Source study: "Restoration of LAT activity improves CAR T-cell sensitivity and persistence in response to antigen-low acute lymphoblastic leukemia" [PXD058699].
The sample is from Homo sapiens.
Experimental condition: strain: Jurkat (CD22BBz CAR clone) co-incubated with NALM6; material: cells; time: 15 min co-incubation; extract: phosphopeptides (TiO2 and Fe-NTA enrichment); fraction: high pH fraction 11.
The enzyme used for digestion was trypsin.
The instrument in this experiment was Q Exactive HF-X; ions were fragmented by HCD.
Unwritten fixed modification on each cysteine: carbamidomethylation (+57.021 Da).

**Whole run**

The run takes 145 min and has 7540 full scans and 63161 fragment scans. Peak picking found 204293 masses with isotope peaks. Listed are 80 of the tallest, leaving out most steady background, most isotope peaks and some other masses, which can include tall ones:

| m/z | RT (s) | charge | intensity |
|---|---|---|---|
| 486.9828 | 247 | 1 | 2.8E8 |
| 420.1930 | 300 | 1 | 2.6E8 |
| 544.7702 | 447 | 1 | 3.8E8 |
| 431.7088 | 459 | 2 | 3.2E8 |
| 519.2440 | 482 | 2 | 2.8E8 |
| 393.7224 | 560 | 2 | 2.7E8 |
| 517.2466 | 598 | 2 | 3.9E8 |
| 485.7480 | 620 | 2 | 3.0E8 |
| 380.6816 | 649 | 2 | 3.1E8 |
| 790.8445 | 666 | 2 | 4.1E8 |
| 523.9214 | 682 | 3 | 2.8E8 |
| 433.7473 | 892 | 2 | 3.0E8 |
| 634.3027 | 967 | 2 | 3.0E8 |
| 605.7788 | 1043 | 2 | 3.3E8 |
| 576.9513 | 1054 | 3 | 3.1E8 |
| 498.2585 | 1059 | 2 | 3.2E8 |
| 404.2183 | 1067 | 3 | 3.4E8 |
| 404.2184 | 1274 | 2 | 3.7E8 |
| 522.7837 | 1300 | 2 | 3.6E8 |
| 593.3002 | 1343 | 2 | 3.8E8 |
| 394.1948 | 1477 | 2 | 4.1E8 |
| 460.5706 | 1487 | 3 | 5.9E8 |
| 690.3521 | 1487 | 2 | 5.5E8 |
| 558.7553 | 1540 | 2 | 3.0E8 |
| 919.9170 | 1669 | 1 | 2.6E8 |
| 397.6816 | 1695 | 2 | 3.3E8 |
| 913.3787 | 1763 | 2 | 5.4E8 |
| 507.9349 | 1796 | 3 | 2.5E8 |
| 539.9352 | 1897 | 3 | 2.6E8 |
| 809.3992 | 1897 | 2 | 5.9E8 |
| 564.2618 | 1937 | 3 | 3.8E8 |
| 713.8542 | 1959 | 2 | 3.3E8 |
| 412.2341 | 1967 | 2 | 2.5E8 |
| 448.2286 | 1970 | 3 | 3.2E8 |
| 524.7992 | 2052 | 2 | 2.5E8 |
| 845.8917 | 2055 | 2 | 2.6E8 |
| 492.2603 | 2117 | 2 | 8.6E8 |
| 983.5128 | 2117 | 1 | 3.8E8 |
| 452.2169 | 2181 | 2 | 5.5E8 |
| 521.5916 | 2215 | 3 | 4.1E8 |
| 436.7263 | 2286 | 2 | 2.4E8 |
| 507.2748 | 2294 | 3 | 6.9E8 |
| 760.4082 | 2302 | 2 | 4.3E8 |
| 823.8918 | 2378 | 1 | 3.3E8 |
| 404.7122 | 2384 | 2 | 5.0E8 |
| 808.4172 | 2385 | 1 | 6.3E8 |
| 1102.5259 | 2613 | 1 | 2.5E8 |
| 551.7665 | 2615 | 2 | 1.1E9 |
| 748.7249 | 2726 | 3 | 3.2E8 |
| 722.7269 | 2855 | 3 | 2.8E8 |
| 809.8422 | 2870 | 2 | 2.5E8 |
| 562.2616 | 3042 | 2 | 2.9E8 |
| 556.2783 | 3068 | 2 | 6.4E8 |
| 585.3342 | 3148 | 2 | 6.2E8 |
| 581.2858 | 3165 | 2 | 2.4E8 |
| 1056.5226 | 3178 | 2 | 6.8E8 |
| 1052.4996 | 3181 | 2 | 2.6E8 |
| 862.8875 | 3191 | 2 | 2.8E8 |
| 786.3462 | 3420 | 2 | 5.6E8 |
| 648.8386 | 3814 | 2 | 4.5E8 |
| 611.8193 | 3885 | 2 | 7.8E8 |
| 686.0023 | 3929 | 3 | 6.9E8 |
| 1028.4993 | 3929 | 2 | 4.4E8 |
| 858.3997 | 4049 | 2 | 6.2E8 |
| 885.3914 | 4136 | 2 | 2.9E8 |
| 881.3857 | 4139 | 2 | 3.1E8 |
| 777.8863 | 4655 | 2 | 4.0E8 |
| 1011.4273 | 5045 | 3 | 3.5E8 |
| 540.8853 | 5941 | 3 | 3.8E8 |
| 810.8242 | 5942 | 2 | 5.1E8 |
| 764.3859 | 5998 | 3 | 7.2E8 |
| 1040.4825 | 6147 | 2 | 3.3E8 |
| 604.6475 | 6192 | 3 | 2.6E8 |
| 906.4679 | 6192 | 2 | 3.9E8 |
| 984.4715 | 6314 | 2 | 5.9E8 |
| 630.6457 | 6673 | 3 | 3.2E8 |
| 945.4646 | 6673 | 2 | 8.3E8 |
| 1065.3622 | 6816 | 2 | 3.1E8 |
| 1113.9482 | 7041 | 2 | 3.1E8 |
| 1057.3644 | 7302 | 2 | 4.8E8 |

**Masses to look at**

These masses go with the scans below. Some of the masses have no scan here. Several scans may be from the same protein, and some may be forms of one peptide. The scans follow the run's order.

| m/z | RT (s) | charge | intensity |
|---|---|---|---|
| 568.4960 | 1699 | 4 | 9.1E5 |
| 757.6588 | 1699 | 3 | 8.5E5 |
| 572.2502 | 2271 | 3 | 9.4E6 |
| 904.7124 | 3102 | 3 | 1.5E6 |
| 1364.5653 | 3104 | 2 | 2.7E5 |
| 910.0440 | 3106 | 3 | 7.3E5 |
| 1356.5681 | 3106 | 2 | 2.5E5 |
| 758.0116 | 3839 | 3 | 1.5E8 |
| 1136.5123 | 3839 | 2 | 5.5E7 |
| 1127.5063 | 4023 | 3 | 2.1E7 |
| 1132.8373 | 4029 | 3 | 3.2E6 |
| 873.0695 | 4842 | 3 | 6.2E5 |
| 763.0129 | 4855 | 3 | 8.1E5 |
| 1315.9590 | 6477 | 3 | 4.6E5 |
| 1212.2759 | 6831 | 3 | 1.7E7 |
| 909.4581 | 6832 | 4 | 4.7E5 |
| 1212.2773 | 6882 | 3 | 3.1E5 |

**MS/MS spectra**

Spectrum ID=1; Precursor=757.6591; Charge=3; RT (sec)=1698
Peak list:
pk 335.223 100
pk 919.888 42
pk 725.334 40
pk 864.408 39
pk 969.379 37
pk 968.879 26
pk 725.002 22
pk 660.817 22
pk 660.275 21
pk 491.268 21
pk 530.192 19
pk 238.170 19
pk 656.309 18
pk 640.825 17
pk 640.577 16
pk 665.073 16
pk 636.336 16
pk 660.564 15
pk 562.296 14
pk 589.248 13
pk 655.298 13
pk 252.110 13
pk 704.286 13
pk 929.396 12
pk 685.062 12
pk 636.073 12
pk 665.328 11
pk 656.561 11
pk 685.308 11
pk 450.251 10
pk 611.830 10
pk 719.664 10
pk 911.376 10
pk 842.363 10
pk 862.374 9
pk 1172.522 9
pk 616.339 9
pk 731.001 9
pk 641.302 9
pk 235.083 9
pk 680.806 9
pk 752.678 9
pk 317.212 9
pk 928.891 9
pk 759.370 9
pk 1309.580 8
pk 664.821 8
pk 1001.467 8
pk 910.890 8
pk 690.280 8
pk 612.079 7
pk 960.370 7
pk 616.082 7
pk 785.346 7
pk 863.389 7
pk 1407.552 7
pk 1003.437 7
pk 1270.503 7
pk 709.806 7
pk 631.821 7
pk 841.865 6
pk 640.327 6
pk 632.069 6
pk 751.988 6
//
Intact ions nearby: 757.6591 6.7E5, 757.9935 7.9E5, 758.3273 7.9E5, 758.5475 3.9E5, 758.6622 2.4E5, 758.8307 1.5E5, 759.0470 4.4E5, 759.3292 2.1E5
Identified fragments: 238.170 y2 | 335.223 y3 | 450.251 y4 | 864.408 y8 | 1001.467 y9 | 841.865 y15²⁺ | 589.248 b5 | 1270.503 b11 | 1407.552 b12 | 704.286 b12²⁺ | 968.879 b17²⁺ | 317.212 y3-H2O | 491.268 b5-H3PO4 | 1172.522 b11-H3PO4 | 1309.580 b12-H3PO4 | 655.298 b12-H3PO4²⁺ | 862.374 b16-H3PO4²⁺ | 919.888 b17-H3PO4²⁺ | 960.370 b17-NH3²⁺ | 725.002 parent-H3PO4³⁺ | 751.988 parent-NH3³⁺ | 530.192 int. PMADD | 725.334 parent-H3PO4³⁺ isotope | 842.363 y15²⁺ isotope | 969.379 b17²⁺ isotope
Proposed peptides:
1. TASR(+6.02)S(+79.97)PASCHEHPMADDPSK(+4.03): moderate, 65%
2. TAS(+79.97)R(+6.02)SPASCHEHPMADDPSK(+4.03): very weak, 20%
The peaks do not settle the modification site.

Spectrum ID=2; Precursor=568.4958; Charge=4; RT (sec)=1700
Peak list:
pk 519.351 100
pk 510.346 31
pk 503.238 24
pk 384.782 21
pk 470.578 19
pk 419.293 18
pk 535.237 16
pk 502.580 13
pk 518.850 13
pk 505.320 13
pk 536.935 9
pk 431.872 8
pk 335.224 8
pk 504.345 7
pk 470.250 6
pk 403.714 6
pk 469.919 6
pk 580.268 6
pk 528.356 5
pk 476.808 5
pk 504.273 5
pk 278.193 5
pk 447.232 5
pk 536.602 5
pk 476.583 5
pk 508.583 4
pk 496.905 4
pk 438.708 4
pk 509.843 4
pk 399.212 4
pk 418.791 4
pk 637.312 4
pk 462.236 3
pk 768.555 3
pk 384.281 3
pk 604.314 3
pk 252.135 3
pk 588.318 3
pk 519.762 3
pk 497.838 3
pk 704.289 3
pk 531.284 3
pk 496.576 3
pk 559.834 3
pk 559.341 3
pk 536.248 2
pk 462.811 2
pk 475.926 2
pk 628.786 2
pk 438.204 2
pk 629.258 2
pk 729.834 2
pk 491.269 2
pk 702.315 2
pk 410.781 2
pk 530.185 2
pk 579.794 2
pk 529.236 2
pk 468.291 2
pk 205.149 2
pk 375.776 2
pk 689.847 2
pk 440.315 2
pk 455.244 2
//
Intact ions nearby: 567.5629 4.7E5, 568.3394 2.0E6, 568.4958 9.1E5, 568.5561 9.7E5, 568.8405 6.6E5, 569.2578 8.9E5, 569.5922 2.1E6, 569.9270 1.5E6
Identified fragments: nothing assigned
Proposed peptides: unassigned

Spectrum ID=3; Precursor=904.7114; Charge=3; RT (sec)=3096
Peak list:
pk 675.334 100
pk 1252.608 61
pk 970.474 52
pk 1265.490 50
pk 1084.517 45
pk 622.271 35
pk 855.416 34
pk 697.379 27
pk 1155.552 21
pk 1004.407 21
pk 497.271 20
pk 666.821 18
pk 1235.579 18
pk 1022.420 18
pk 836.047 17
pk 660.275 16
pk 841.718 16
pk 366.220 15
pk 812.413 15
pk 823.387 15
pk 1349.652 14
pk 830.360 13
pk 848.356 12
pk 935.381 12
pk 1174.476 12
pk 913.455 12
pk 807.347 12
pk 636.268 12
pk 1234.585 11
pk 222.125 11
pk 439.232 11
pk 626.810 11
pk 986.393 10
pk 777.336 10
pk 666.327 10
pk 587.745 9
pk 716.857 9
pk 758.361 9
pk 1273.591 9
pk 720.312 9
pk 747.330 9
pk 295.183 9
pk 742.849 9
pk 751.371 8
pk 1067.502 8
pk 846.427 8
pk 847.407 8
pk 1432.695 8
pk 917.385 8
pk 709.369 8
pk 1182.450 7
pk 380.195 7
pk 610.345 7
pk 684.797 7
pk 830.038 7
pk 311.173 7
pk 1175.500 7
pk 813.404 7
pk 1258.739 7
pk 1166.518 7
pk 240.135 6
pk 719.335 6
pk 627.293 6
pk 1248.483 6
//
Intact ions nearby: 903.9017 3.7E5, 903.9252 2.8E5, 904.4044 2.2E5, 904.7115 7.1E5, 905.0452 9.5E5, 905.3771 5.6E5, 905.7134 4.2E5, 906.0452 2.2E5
Identified fragments: 295.183 y2 | 366.220 y3 | 610.345 y5 | 697.379 y6 | 913.455 y8 | 970.474 y9 | 1084.517 y10 | 1155.552 y11 | 1252.608 y12 | 626.810 y12²⁺ | 1349.652 y13 | 675.334 y13²⁺ | 660.275 b6 | 848.356 b8 | 935.381 b9 | 1022.420 b10 | 1182.450 b11 | 1235.579 y12-NH3 | 666.327 y13-H2O²⁺ | 666.821 y13-NH3²⁺ | 1432.695 y14-H3PO4 | 716.857 y14-H3PO4²⁺ | 917.385 b9-H2O | 1004.407 b10-H2O | 1265.490 b12-H3PO4 | 380.195 int. PPAN
Proposed peptides:
1. SGTNHYSTSSCT(+79.97)PPANGTDSIMANR(+6.02): very strong, 98%

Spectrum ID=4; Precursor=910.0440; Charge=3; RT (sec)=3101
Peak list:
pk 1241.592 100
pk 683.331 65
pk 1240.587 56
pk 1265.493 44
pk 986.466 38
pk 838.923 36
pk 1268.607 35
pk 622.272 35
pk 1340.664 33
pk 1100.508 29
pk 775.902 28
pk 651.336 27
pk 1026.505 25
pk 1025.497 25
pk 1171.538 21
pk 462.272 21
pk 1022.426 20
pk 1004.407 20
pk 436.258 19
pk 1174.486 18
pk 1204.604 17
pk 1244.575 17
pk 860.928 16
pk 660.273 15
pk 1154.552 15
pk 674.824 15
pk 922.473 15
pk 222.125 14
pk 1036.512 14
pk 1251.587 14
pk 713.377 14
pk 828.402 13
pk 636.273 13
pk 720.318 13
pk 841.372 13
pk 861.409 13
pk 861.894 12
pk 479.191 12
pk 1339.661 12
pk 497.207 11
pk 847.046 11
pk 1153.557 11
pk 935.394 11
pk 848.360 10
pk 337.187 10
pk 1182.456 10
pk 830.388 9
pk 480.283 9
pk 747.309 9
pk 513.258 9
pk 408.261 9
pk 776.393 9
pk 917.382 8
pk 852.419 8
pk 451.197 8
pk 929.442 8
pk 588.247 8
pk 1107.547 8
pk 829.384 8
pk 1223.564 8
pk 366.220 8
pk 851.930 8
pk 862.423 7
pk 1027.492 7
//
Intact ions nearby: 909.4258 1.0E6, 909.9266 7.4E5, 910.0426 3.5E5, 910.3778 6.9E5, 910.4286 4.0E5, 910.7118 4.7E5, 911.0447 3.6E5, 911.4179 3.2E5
Against scan 3, the neutral mass is about 16.00 Da heavier. The peaks in common include scan 3's b6, b8, b9, b10, b11 and y3. Shifted by that mass: that scan's y6 to 713.377, y8 to 929.442, y9 to 986.466, y10 to 1100.508, y11 to 1171.538.
Identified fragments: 366.220 y3 | 513.258 y4 | 713.377 y6 | 828.402 y7 | 929.442 y8 | 986.466 y9 | 1100.508 y10 | 1171.538 y11 | 1268.607 y12 | 683.331 y13²⁺ | 497.207 b5 | 660.273 b6 | 747.309 b7 | 848.360 b8 | 935.394 b9 | 1022.426 b10 | 1182.456 b11 | 922.473 y9-CH4SO | 1036.512 y10-CH4SO | 1107.547 y11-CH4SO | 1153.557 y11-H2O | 1204.604 y12-CH4SO | 1251.587 y12-NH3 | 651.336 y13-CH4SO²⁺ | 674.824 y13-NH3²⁺ | 479.191 b5-H2O | 917.382 b9-H2O | 1004.407 b10-H2O | 1265.493 b12-H3PO4 | 1154.552 y11-H2O isotope
Proposed peptides:
1. SGTNHYSTSSCT(+79.97)PPANGTDSIM(+15.99)ANR(+6.02): strong, 95%

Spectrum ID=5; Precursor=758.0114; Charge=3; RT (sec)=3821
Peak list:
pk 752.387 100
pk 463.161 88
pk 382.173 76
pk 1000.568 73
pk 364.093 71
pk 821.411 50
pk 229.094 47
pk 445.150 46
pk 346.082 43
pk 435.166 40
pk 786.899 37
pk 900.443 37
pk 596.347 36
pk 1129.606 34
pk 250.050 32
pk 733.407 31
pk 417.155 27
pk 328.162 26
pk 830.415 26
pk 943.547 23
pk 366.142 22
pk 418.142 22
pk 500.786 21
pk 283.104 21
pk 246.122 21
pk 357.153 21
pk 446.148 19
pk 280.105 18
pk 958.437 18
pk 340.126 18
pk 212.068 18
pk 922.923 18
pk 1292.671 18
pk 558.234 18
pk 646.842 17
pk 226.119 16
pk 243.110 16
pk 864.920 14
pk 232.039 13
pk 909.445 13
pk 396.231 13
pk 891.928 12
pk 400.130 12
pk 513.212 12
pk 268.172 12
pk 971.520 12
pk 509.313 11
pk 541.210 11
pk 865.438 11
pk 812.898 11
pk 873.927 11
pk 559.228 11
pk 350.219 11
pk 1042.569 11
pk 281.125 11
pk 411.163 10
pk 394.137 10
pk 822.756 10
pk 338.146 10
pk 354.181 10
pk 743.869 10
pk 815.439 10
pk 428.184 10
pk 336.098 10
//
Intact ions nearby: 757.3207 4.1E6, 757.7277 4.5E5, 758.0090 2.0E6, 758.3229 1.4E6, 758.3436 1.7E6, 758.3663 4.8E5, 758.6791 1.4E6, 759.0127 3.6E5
Identified fragments: 268.172 y2 | 396.231 y3 | 509.313 y4 | 596.347 y5 | 733.407 y6 | 943.547 y8 | 1000.568 y9 | 500.786 y9²⁺ | 1129.606 y10 | 1292.671 y11 | 646.842 y11²⁺ | 752.387 y13²⁺ | 922.923 y16²⁺ | 958.437 y17²⁺ | 229.094 b3 | 357.153 b4 | 743.869 y13-NH3²⁺ | 786.899 y14-H3PO4²⁺ | 830.415 y15-H3PO4²⁺ | 873.927 y16-H3PO4²⁺ | 909.445 y17-H3PO4²⁺ | 212.068 b3-NH3 | 340.126 b4-NH3 | 411.163 b5-NH3 | 243.110 int. GGQ
Proposed peptides:
1. NGGQASSS(+79.97)PNYEGPLHSLQSR(+6.02): very strong, 98%

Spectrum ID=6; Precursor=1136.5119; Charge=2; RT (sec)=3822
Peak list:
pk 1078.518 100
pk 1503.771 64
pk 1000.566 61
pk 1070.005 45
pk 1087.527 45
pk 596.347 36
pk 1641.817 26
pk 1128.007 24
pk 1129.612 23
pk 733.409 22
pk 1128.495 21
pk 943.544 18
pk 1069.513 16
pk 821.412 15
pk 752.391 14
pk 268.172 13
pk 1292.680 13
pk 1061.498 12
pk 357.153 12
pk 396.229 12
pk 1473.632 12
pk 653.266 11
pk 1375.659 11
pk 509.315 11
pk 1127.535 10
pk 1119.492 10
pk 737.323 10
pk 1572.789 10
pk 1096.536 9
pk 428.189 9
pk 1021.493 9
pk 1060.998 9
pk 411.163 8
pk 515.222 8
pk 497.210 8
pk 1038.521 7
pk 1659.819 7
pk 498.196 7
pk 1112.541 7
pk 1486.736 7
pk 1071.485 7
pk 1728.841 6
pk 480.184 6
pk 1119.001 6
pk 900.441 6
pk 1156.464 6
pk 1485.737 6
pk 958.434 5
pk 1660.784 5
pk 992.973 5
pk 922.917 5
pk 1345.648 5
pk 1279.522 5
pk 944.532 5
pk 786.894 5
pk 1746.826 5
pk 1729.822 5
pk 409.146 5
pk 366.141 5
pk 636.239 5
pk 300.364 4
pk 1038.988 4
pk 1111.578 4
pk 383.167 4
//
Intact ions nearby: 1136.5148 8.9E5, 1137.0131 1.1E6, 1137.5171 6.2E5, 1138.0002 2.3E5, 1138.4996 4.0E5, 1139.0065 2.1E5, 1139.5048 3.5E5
The same neutral mass as scan 5, in a different charge state and at about the same time. Shared peaks include scan 5's y6, y8, y9, y10, y11, y13²⁺, y16²⁺ and y17²⁺.
Identified fragments: 268.172 y2 | 396.229 y3 | 509.315 y4 | 596.347 y5 | 733.409 y6 | 943.544 y8 | 1000.566 y9 | 1129.612 y10 | 1292.680 y11 | 1503.771 y13 | 752.391 y13²⁺ | 922.917 y16²⁺ | 958.434 y17²⁺ | 357.153 b4 | 428.189 b5 | 515.222 b6 | 1486.736 y13-NH3 | 1572.789 y14-H3PO4 | 786.894 y14-H3PO4²⁺ | 1659.819 y15-H3PO4 | 411.163 b5-NH3 | 497.210 b6-H2O | 498.196 b6-NH3 | 1087.527 parent-H3PO4²⁺ | 1128.007 parent-NH3²⁺
Proposed peptides:
1. NGGQASSS(+79.97)PNYEGPLHSLQSR(+6.02): very strong, 99%

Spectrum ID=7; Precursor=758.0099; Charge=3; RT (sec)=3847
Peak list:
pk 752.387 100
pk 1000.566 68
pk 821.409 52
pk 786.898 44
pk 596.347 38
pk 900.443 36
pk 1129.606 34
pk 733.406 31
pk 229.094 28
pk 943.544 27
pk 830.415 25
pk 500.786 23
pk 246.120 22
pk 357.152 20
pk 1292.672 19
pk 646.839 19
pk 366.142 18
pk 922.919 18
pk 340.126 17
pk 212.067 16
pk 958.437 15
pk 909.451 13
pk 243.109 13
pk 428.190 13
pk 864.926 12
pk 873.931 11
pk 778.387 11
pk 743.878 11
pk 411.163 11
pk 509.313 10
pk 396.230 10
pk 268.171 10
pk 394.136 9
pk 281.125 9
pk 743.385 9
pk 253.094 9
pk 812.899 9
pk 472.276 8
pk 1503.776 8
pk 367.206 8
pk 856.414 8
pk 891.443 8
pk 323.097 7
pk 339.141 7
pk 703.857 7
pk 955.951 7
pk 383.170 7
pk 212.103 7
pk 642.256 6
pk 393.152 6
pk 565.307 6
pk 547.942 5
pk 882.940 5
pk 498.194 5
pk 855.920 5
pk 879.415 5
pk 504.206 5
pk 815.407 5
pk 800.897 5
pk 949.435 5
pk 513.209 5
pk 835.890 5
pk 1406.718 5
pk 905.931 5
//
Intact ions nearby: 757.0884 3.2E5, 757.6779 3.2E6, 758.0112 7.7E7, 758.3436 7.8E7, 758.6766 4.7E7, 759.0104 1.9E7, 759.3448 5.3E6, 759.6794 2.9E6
Same neutral mass as scan 6, at another charge and at about the same time. Shared peaks include that scan's y8, y9, y10, y11, y13, y13²⁺, y16²⁺ and y17²⁺.
Identified fragments: 268.171 y2 | 396.230 y3 | 509.313 y4 | 596.347 y5 | 733.406 y6 | 367.206 y6²⁺ | 943.544 y8 | 472.276 y8²⁺ | 1000.566 y9 | 500.786 y9²⁺ | 1129.606 y10 | 565.307 y10²⁺ | 1292.672 y11 | 646.839 y11²⁺ | 1406.718 y12 | 703.857 y12²⁺ | 1503.776 y13 | 752.387 y13²⁺ | 835.890 y14²⁺ | 922.919 y16²⁺ | 958.437 y17²⁺ | 229.094 b3 | 357.152 b4 | 428.190 b5 | 743.385 y13-H2O²⁺ | 743.878 y13-NH3²⁺ | 786.898 y14-H3PO4²⁺ | 830.415 y15-H3PO4²⁺ | 873.931 y16-H3PO4²⁺ | 909.451 y17-H3PO4²⁺ | 949.435 y17-H2O²⁺ | 212.067 b3-NH3 | 339.141 b4-H2O | 340.126 b4-NH3 | 411.163 b5-NH3 | 498.194 b6-NH3 | 212.103 int. PN | 243.109 int. GGQ
Proposed peptides:
1. NGGQASSS(+79.97)PNYEGPLHSLQSR(+6.02): very strong, 99%

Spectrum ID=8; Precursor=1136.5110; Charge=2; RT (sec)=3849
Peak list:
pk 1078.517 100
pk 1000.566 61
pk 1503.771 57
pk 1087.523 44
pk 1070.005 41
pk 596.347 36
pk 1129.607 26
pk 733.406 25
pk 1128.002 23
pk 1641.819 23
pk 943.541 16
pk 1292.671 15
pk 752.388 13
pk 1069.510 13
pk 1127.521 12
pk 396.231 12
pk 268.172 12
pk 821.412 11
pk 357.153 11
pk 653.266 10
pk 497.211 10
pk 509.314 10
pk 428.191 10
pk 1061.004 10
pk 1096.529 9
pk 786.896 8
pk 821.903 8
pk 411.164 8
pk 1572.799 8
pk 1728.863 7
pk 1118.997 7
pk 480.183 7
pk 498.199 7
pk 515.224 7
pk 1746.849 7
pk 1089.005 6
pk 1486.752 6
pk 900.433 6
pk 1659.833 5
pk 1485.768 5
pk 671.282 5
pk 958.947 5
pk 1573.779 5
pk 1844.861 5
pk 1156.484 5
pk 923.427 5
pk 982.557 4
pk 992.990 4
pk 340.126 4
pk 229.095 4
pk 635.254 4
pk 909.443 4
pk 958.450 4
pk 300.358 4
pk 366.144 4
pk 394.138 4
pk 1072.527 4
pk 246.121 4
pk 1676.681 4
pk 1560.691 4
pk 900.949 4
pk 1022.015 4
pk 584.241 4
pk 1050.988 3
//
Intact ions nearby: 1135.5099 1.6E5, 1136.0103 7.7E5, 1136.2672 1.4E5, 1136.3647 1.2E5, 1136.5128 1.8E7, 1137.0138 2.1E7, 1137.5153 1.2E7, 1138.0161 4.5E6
The same neutral mass as scan 7, at another charge and at about the same time. Recurring here: scan 7's y5, y6, y8, y9, y10, y11, y13 and y13²⁺.
Identified fragments: 268.172 y2 | 396.231 y3 | 509.314 y4 | 596.347 y5 | 733.406 y6 | 943.541 y8 | 1000.566 y9 | 1129.607 y10 | 1292.671 y11 | 1503.771 y13 | 752.388 y13²⁺ | 1050.988 y19²⁺ | 229.095 b3 | 357.153 b4 | 428.191 b5 | 515.224 b6 | 1676.681 b16 | 982.557 y9-H2O | 1485.768 y13-H2O | 1486.752 y13-NH3 | 1572.799 y14-H3PO4 | 786.896 y14-H3PO4²⁺ | 1659.833 y15-H3PO4 | 1746.849 y16-H3PO4 | 909.443 y17-H3PO4²⁺ | 340.126 b4-NH3 | 411.164 b5-NH3 | 497.211 b6-H2O | 498.199 b6-NH3 | 584.241 b7-H2O | 671.282 b8-H3PO4 | 1087.523 parent-H3PO4²⁺ | 1128.002 parent-NH3²⁺
Proposed peptides:
1. NGGQASSS(+79.97)PNYEGPLHSLQSR(+6.02): very strong, 99%

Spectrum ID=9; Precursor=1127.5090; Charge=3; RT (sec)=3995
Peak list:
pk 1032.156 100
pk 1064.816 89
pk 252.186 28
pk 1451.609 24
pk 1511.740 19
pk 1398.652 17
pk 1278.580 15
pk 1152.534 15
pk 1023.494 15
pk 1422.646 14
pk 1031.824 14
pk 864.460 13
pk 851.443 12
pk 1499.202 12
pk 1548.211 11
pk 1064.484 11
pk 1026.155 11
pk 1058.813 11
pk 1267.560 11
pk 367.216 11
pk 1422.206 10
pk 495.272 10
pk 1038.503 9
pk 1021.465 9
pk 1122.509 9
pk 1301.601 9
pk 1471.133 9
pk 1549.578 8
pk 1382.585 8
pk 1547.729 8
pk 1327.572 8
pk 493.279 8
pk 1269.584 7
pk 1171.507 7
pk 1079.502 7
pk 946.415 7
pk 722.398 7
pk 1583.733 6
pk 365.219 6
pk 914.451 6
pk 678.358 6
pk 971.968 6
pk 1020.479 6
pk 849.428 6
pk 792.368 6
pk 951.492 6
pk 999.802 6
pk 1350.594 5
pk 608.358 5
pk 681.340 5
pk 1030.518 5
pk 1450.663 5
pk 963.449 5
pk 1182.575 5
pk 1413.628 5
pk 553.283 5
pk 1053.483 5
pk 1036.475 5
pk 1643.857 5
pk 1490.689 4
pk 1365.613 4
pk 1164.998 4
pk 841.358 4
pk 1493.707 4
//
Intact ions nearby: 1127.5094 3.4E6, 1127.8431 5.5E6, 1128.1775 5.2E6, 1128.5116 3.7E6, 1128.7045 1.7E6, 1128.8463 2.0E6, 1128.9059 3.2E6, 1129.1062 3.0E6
Identified fragments: 252.186 y2 | 367.216 y3 | 495.272 y4 | 608.358 y5 | 722.398 y6 | 851.443 y7 | 1023.494 y9 | 1152.534 y10 | 1267.560 y11 | 1382.585 y12 | 1549.578 y13 | 841.358 y14²⁺ | 1164.998 y21²⁺ | 1350.594 y25²⁺ | 1548.211 y29²⁺ | 1064.816 y30³⁺ | 553.283 b6 | 681.340 b7 | 1451.609 y13-H3PO4 | 1583.733 y14-H3PO4 | 792.368 y14-H3PO4²⁺ | 1301.601 y25-H3PO4²⁺ | 1365.613 y26-H3PO4²⁺ | 1450.663 y28-H3PO4²⁺ | 1499.202 y29-H3PO4²⁺ | 1547.729 y30-H3PO4²⁺ | 365.219 int. PPGL | 493.279 int. PPGLQ
Proposed peptides:
1. GMPPGLQGQSVSSGSSEIK(+4.03)S(+79.97)DDEGDENLQDTK(+4.03): very strong, 99%

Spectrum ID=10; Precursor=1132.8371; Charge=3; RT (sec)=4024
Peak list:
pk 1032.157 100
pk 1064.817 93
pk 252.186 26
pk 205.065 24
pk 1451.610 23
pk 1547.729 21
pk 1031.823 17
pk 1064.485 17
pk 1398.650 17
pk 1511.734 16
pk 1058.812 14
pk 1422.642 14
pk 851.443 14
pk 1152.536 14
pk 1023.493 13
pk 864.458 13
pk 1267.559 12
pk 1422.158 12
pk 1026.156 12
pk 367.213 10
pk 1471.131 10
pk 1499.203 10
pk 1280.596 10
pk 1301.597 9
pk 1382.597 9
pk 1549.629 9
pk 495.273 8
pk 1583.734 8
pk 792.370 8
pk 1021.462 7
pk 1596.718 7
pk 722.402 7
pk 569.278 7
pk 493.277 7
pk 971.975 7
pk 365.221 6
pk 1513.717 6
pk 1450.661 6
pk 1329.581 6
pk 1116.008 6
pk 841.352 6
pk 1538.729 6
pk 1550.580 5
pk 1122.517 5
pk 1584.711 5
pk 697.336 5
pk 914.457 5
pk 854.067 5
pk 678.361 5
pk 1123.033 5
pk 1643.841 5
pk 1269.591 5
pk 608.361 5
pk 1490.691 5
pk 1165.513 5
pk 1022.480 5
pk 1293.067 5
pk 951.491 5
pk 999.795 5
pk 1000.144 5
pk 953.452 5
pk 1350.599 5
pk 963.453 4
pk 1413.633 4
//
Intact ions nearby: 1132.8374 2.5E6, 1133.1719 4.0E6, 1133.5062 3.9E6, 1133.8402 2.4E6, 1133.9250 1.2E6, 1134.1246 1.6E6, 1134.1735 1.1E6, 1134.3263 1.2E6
Against scan 9, the neutral mass is about 15.98 Da heavier. The peaks in common include that scan's y7, y9, y10, y11, y12, y14²⁺, y25²⁺ and y30³⁺. Moved by the same mass: scan 9's b6 to 569.278, b7 to 697.336.
Identified fragments: 252.186 y2 | 367.213 y3 | 495.273 y4 | 608.361 y5 | 722.402 y6 | 851.443 y7 | 1023.493 y9 | 1152.536 y10 | 1267.559 y11 | 1382.597 y12 | 841.352 y14²⁺ | 1350.599 y25²⁺ | 1596.718 y30²⁺ | 1064.817 y30³⁺ | 205.065 b2 | 569.278 b6 | 697.336 b7 | 1451.610 b28²⁺ | 1583.734 y14-H3PO4 | 792.370 y14-H3PO4²⁺ | 1116.008 y21-H3PO4²⁺ | 1301.597 y25-H3PO4²⁺ | 1422.158 y27-H3PO4²⁺ | 1450.661 y28-H3PO4²⁺ | 1499.203 y29-H3PO4²⁺ | 1547.729 y30-H3PO4²⁺ | 1584.711 b17-H2O | 365.221 int. PPGL | 493.277 int. PPGLQ
Proposed peptides:
1. GM(+15.99)PPGLQGQSVSSGSSEIK(+4.03)S(+79.97)DDEGDENLQDTK(+4.03): strong, 90%

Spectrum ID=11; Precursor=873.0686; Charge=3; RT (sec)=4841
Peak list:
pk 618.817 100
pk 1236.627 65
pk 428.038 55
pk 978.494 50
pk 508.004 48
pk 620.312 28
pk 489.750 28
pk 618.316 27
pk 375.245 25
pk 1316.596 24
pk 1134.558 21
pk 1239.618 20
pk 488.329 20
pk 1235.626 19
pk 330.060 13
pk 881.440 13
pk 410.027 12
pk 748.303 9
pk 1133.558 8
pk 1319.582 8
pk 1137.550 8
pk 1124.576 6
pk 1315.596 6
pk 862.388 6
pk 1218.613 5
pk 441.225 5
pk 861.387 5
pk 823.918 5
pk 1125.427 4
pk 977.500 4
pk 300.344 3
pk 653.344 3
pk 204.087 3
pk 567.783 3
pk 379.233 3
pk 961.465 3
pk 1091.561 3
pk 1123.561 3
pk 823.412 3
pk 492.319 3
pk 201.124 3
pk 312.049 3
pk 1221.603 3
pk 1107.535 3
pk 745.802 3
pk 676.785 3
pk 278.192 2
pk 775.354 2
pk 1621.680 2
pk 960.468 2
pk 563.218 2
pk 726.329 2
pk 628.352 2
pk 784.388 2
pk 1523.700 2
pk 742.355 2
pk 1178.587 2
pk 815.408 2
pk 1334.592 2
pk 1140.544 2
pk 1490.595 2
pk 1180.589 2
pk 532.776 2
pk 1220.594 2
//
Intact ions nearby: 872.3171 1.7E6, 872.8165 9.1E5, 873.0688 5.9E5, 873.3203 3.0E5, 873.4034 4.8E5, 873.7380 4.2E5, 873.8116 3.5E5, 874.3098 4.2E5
Identified fragments: 653.344 y5 | 784.388 y6 | 881.440 y7 | 441.225 y7²⁺ | 978.494 y8 | 489.750 y8²⁺ | 201.124 b2 | 1125.427 b10 | 563.218 b10²⁺ | 676.785 b12²⁺ | 961.465 y8-NH3 | 1140.544 b11-H3PO4 | 1621.680 b15-H2O
Proposed peptides:
1. LSYPS(+79.97)HSSADINSSLPPMSTFHR(+6.02): weak, 50%
2. LSYPSHS(+79.97)SADINSSLPPMSTFHR(+6.02): very weak, 15%
3. LSYPSHSS(+79.97)ADINSSLPPMSTFHR(+6.02): very weak, 15%
The peaks do not settle the modification site.

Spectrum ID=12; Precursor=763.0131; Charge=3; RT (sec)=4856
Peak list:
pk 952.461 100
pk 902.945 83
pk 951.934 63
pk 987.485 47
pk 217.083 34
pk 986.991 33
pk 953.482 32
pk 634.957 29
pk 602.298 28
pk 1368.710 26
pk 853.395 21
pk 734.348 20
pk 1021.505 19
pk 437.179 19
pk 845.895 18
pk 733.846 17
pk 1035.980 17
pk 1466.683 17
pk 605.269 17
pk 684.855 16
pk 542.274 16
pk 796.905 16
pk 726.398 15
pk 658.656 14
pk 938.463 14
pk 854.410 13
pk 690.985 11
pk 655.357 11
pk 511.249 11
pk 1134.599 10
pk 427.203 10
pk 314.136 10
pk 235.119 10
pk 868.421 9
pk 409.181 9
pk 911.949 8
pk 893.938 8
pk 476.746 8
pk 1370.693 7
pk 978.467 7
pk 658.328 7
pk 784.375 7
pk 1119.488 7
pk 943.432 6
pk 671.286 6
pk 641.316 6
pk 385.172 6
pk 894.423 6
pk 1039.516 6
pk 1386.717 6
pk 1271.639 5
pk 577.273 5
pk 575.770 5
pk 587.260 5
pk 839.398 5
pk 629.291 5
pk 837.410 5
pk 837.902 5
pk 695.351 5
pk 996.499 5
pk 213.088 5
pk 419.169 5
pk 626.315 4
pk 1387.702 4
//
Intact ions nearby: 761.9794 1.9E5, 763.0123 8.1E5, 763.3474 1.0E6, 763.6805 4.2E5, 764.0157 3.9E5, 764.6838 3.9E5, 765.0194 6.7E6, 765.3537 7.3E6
Identified fragments: 542.274 y4 | 655.357 y5 | 726.398 y6 | 476.746 y8²⁺ | 1119.488 y9 | 1466.683 y12 | 733.846 y12²⁺ | 845.895 y14²⁺ | 951.934 y16²⁺ | 1035.980 y18²⁺ | 690.985 y18³⁺ | 217.083 b2 | 314.136 b3 | 385.172 b4 | 1021.505 y9-H3PO4 | 1134.599 y10-H3PO4 | 1368.710 y12-H3PO4 | 684.855 y12-H3PO4²⁺ | 796.905 y14-H3PO4²⁺ | 854.410 y15-H3PO4²⁺ | 902.945 y16-H3PO4²⁺ | 938.463 y17-H3PO4²⁺ | 986.991 y18-H3PO4²⁺ | 575.770 b11-H2O²⁺ | 213.088 int. PD | 235.119 int. HP | 437.179 int. PDSH | 605.269 int. PAPDSH | 734.348 y12²⁺ isotope | 987.485 y18-H3PO4²⁺ isotope
Proposed peptides:
1. SEPAPDSHPHLS(+79.97)PEALGYFR: very strong, 99%

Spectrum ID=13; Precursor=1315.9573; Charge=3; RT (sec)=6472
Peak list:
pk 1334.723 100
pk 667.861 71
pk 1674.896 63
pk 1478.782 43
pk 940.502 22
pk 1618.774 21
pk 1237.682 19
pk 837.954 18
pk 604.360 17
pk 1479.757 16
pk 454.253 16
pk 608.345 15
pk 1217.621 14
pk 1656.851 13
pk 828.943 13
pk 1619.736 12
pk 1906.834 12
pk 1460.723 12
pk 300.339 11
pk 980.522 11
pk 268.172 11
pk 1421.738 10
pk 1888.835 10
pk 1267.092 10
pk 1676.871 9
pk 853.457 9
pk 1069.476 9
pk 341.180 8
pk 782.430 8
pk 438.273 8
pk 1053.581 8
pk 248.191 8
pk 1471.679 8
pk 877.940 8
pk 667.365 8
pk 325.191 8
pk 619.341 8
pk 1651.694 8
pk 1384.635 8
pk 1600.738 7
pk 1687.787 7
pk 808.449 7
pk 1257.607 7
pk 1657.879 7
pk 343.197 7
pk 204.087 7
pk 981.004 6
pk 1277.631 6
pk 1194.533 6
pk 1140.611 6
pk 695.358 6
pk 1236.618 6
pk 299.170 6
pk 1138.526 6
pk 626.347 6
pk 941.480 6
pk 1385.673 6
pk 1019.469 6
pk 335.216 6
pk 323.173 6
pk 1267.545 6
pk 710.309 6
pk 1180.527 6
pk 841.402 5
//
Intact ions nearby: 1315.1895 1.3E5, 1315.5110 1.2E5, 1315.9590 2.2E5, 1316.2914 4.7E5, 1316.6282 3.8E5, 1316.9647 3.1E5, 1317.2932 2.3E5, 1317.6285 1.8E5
Identified fragments: 268.172 y2 | 454.253 y3 | 782.430 y7 | 853.457 y8 | 940.502 y9 | 1053.581 y10 | 1140.611 y11 | 1237.682 y12 | 1334.723 y13 | 667.861 y13²⁺ | 1421.738 y14 | 1478.782 y15 | 1674.896 y17 | 837.954 y17²⁺ | 980.522 y20²⁺ | 343.197 b4 | 619.341 b6 | 1384.635 b13 | 1471.679 b14 | 1618.774 b15 | 1656.851 y17-H2O | 1657.879 y17-NH3 | 828.943 y17-H2O²⁺ | 325.191 b4-H2O | 438.273 b5-H2O | 1600.738 b15-H2O | 1687.787 b16-H3PO4 | 1888.835 b18-H3PO4 | 341.180 int. PVGS
Proposed peptides:
1. ALASIYSPDHTNNSFS(+79.97)SNPSTPVGSPPSLSAGTAVWSR(+6.02): very weak, 35%
2. ALASIYSPDHTNNSFSS(+79.97)NPSTPVGSPPSLSAGTAVWSR(+6.02): very weak, 35%
3. ALASIYS(+79.97)PDHTNNSFSSNPSTPVGSPPSLSAGTAVWSR(+6.02): very weak, 10%
4. ALASIYSPDHTNNSFSSNPST(+79.97)PVGSPPSLSAGTAVWSR(+6.02): very weak, 5%
The peaks do not settle the modification site.

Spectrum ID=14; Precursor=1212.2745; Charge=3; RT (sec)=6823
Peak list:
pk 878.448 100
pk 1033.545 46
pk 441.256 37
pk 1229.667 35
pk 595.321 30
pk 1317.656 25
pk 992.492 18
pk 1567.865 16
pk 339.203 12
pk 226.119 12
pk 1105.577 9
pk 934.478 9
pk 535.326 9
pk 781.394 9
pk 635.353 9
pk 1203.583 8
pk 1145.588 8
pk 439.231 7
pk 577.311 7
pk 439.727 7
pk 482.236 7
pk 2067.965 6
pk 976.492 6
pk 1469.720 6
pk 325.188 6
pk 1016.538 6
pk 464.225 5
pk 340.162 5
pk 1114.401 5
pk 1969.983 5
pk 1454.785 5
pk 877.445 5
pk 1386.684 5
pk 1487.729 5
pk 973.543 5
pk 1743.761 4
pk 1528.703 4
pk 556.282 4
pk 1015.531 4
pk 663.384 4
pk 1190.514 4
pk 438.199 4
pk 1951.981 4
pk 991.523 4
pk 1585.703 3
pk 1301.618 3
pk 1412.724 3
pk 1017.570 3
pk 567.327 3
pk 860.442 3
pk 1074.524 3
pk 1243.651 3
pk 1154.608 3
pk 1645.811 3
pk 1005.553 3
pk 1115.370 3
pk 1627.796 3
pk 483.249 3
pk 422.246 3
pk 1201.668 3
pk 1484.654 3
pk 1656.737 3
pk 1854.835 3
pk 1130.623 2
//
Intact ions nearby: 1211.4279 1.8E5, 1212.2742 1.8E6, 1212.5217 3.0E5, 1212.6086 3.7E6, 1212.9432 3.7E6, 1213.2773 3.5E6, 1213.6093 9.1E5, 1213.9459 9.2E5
Identified fragments: 441.256 y3 | 556.282 y4 | 781.394 y6 | 878.448 y7 | 439.727 y7²⁺ | 992.492 y8 | 1105.577 y9 | 1317.656 y11 | 1484.654 y12 | 1585.703 y13 | 1656.737 y14 | 1743.761 y15 | 2067.965 y18 | 1203.583 y21²⁺ | 482.236 b5 | 595.321 b6 | 934.478 b9 | 1033.545 b10 | 1229.667 b12 | 1454.785 b14 | 1567.865 b15 | 860.442 y7-H2O | 1386.684 y12-H3PO4 | 1487.729 y13-H3PO4 | 1969.983 y18-H3PO4 | 464.225 b5-H2O | 577.311 b6-H2O | 1015.531 b10-H2O | 567.327 a6 | 1005.553 a10 | 1201.668 a12 | 226.119 int. PQ | 325.188 int. LPN | 339.203 int. PQL | 340.162 int. PNQ | 438.199 int. PPQD | 439.231 int. PNQV | 535.326 int. PVPQL | 635.353 int. PNQVPV | 663.384 int. PQLPVQ
Proposed peptides:
1. GSHSLLPNQVPVPQLPVQSATS(+79.97)PDLNPPQDPYR(+6.02): very strong, 99%

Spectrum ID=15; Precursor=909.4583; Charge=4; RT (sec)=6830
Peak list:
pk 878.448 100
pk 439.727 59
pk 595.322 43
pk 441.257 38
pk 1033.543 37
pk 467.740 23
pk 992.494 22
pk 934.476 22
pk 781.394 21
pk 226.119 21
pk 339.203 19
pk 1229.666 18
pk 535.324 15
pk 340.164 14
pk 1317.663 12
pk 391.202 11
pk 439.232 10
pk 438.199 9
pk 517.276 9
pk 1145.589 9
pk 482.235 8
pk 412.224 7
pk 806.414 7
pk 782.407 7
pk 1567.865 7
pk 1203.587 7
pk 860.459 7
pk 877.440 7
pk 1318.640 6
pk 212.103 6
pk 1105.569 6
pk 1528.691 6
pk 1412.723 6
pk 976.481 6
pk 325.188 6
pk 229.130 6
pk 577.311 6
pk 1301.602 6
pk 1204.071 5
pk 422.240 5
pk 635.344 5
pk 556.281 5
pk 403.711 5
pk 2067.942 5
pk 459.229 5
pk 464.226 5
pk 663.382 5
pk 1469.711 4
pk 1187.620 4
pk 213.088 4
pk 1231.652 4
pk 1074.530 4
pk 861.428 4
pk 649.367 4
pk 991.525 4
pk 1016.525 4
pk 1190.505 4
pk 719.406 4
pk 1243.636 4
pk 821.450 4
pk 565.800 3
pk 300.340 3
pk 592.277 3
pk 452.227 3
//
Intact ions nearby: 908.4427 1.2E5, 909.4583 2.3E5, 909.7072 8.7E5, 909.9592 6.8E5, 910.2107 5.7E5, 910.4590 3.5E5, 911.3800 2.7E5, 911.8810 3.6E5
The same neutral mass as scan 14, at another charge and at about the same time. The peaks in common include that scan's y6, y7, y7²⁺, y8, y9, y11, y18 and y21²⁺.
Identified fragments: 441.257 y3 | 556.281 y4 | 781.394 y6 | 391.202 y6²⁺ | 878.448 y7 | 439.727 y7²⁺ | 992.494 y8 | 1105.569 y9 | 1317.663 y11 | 2067.942 y18 | 1203.587 y21²⁺ | 482.235 b5 | 595.322 b6 | 806.414 b8 | 403.711 b8²⁺ | 934.476 b9 | 467.740 b9²⁺ | 1033.543 b10 | 517.276 b10²⁺ | 565.800 b11²⁺ | 1229.666 b12 | 1567.865 b15 | 861.428 y7-NH3 | 464.226 b5-H2O | 577.311 b6-H2O | 459.229 b9-NH3²⁺ | 1016.525 b10-NH3 | 212.103 int. PN | 213.088 int. PD | 226.119 int. PQ | 325.188 int. LPN | 339.203 int. PQL | 340.164 int. PNQ | 422.240 int. PVPQ | 438.199 int. PPQD | 439.232 int. PNQV | 535.324 int. PVPQL | 663.382 int. PQLPVQ
Proposed peptides:
1. GSHSLLPNQVPVPQLPVQSATS(+79.97)PDLNPPQDPYR(+6.02): weak, 55%
2. GSHSLLPNQVPVPQLPVQS(+79.97)ATSPDLNPPQDPYR(+6.02): very weak, 20%
3. GSHSLLPNQVPVPQLPVQSAT(+79.97)SPDLNPPQDPYR(+6.02): very weak, 15%
The peaks do not settle the modification site.

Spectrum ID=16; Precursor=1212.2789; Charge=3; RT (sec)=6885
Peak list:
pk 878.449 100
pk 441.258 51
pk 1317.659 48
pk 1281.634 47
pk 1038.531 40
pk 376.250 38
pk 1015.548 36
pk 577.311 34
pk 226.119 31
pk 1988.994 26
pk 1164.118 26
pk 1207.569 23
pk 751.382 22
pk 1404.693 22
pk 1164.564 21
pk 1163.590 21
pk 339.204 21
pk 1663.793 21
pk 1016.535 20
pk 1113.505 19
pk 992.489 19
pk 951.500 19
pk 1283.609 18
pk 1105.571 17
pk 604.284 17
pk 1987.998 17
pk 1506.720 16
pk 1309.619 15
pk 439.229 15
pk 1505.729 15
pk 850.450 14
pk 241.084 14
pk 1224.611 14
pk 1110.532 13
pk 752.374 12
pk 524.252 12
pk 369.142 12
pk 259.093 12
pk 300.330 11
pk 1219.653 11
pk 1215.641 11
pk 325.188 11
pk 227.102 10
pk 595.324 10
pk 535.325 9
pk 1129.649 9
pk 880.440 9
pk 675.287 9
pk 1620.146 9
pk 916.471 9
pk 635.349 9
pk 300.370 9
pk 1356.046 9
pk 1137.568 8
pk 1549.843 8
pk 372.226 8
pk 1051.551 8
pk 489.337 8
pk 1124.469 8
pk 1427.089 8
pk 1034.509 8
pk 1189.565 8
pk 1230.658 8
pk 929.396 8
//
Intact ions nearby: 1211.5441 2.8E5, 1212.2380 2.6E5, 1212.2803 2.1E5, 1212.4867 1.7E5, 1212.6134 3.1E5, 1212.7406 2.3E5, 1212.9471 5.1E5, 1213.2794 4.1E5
The same precursor as scan 14. A modification may sit on another residue here, which would move the fragments between the two sites. Recurring here: scan 14's y3, y7, y8, y9 and y11.
Identified fragments: 441.258 y3 | 878.449 y7 | 992.489 y8 | 1105.571 y9 | 1317.659 y11 | 1404.693 y12 | 1505.729 y13 | 1663.793 y15 | 1987.998 y18 | 1163.590 y21²⁺ | 675.287 b6 | 1113.505 b10 | 1309.619 b12 | 577.311 b6-H3PO4 | 916.471 b9-H3PO4 | 1015.548 b10-H3PO4 | 1549.843 b15-H3PO4 | 1016.535 b20-H3PO4²⁺ | 1281.634 a12 | 226.119 int. PQ | 325.188 int. LPN | 339.204 int. PQL | 439.229 int. PNQV | 535.325 int. PVPQL | 635.349 int. PNQVPV | 1506.720 y13 isotope | 1988.994 y18 isotope
Proposed peptides:
1. GSHS(+79.97)LLPNQVPVPQLPVQSATSPDLNPPQDPYR(+6.02): weak, 55%
2. GS(+79.97)HSLLPNQVPVPQLPVQSATSPDLNPPQDPYR(+6.02): very weak, 35%
The peaks do not settle the modification site.

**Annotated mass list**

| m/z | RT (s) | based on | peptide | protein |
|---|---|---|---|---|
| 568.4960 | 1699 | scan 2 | unknown | - |
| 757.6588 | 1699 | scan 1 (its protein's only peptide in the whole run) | TASR(+6.02)S(+79.97)PASCHEHPMADDPSK(+4.03) (site uncertain) | OSBPL10 (rests on one peptide) |
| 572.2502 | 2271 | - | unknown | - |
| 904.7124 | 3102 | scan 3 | SGTNHYSTSSCT(+79.97)PPANGTDSIMANR(+6.02) | TCF4 |
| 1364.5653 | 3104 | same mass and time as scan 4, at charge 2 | SGTNHYSTSSCT(+79.97)PPANGTDSIM(+15.99)ANR(+6.02) | TCF4 |
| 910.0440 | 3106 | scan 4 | SGTNHYSTSSCT(+79.97)PPANGTDSIM(+15.99)ANR(+6.02) | TCF4 |
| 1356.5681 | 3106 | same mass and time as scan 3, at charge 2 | SGTNHYSTSSCT(+79.97)PPANGTDSIMANR(+6.02) | TCF4 |
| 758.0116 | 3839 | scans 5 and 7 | NGGQASSS(+79.97)PNYEGPLHSLQSR(+6.02) | TCF4 |
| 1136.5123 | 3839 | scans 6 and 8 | NGGQASSS(+79.97)PNYEGPLHSLQSR(+6.02) | TCF4 |
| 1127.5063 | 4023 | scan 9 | GMPPGLQGQSVSSGSSEIK(+4.03)S(+79.97)DDEGDENLQDTK(+4.03) | TCF4 |
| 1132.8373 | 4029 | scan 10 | GM(+15.99)PPGLQGQSVSSGSSEIK(+4.03)S(+79.97)DDEGDENLQDTK(+4.03) | TCF4 |
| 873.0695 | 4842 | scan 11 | LSYPS(+79.97)HSSADINSSLPPMSTFHR(+6.02) (only a guess) | TCF4, if the peptide is right |
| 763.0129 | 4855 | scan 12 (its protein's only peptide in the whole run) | SEPAPDSHPHLS(+79.97)PEALGYFR | NOP9 (rests on one peptide) |
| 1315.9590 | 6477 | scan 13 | ALASIYSPDHTNNSFS(+79.97)SNPSTPVGSPPSLSAGTAVWSR(+6.02) (site uncertain) | TCF4 |
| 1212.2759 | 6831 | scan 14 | GSHSLLPNQVPVPQLPVQSATS(+79.97)PDLNPPQDPYR(+6.02) | TCF4 |
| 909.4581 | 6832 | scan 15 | GSHSLLPNQVPVPQLPVQSATS(+79.97)PDLNPPQDPYR(+6.02) (site uncertain) | TCF4 |
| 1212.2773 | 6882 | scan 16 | GSHS(+79.97)LLPNQVPVPQLPVQSATSPDLNPPQDPYR(+6.02) (site uncertain) | TCF4 |

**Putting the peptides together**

- Scans 3, 4, 5, 6, 7, 8, 9, 10, 13, 14, 15 and 16: 5 peptides of Transcription factor 4 (TCF4, P15884). These scans cover residues 286-310, 327-385 and 463-527 of its 667 residues. Scan 11 may belong here too.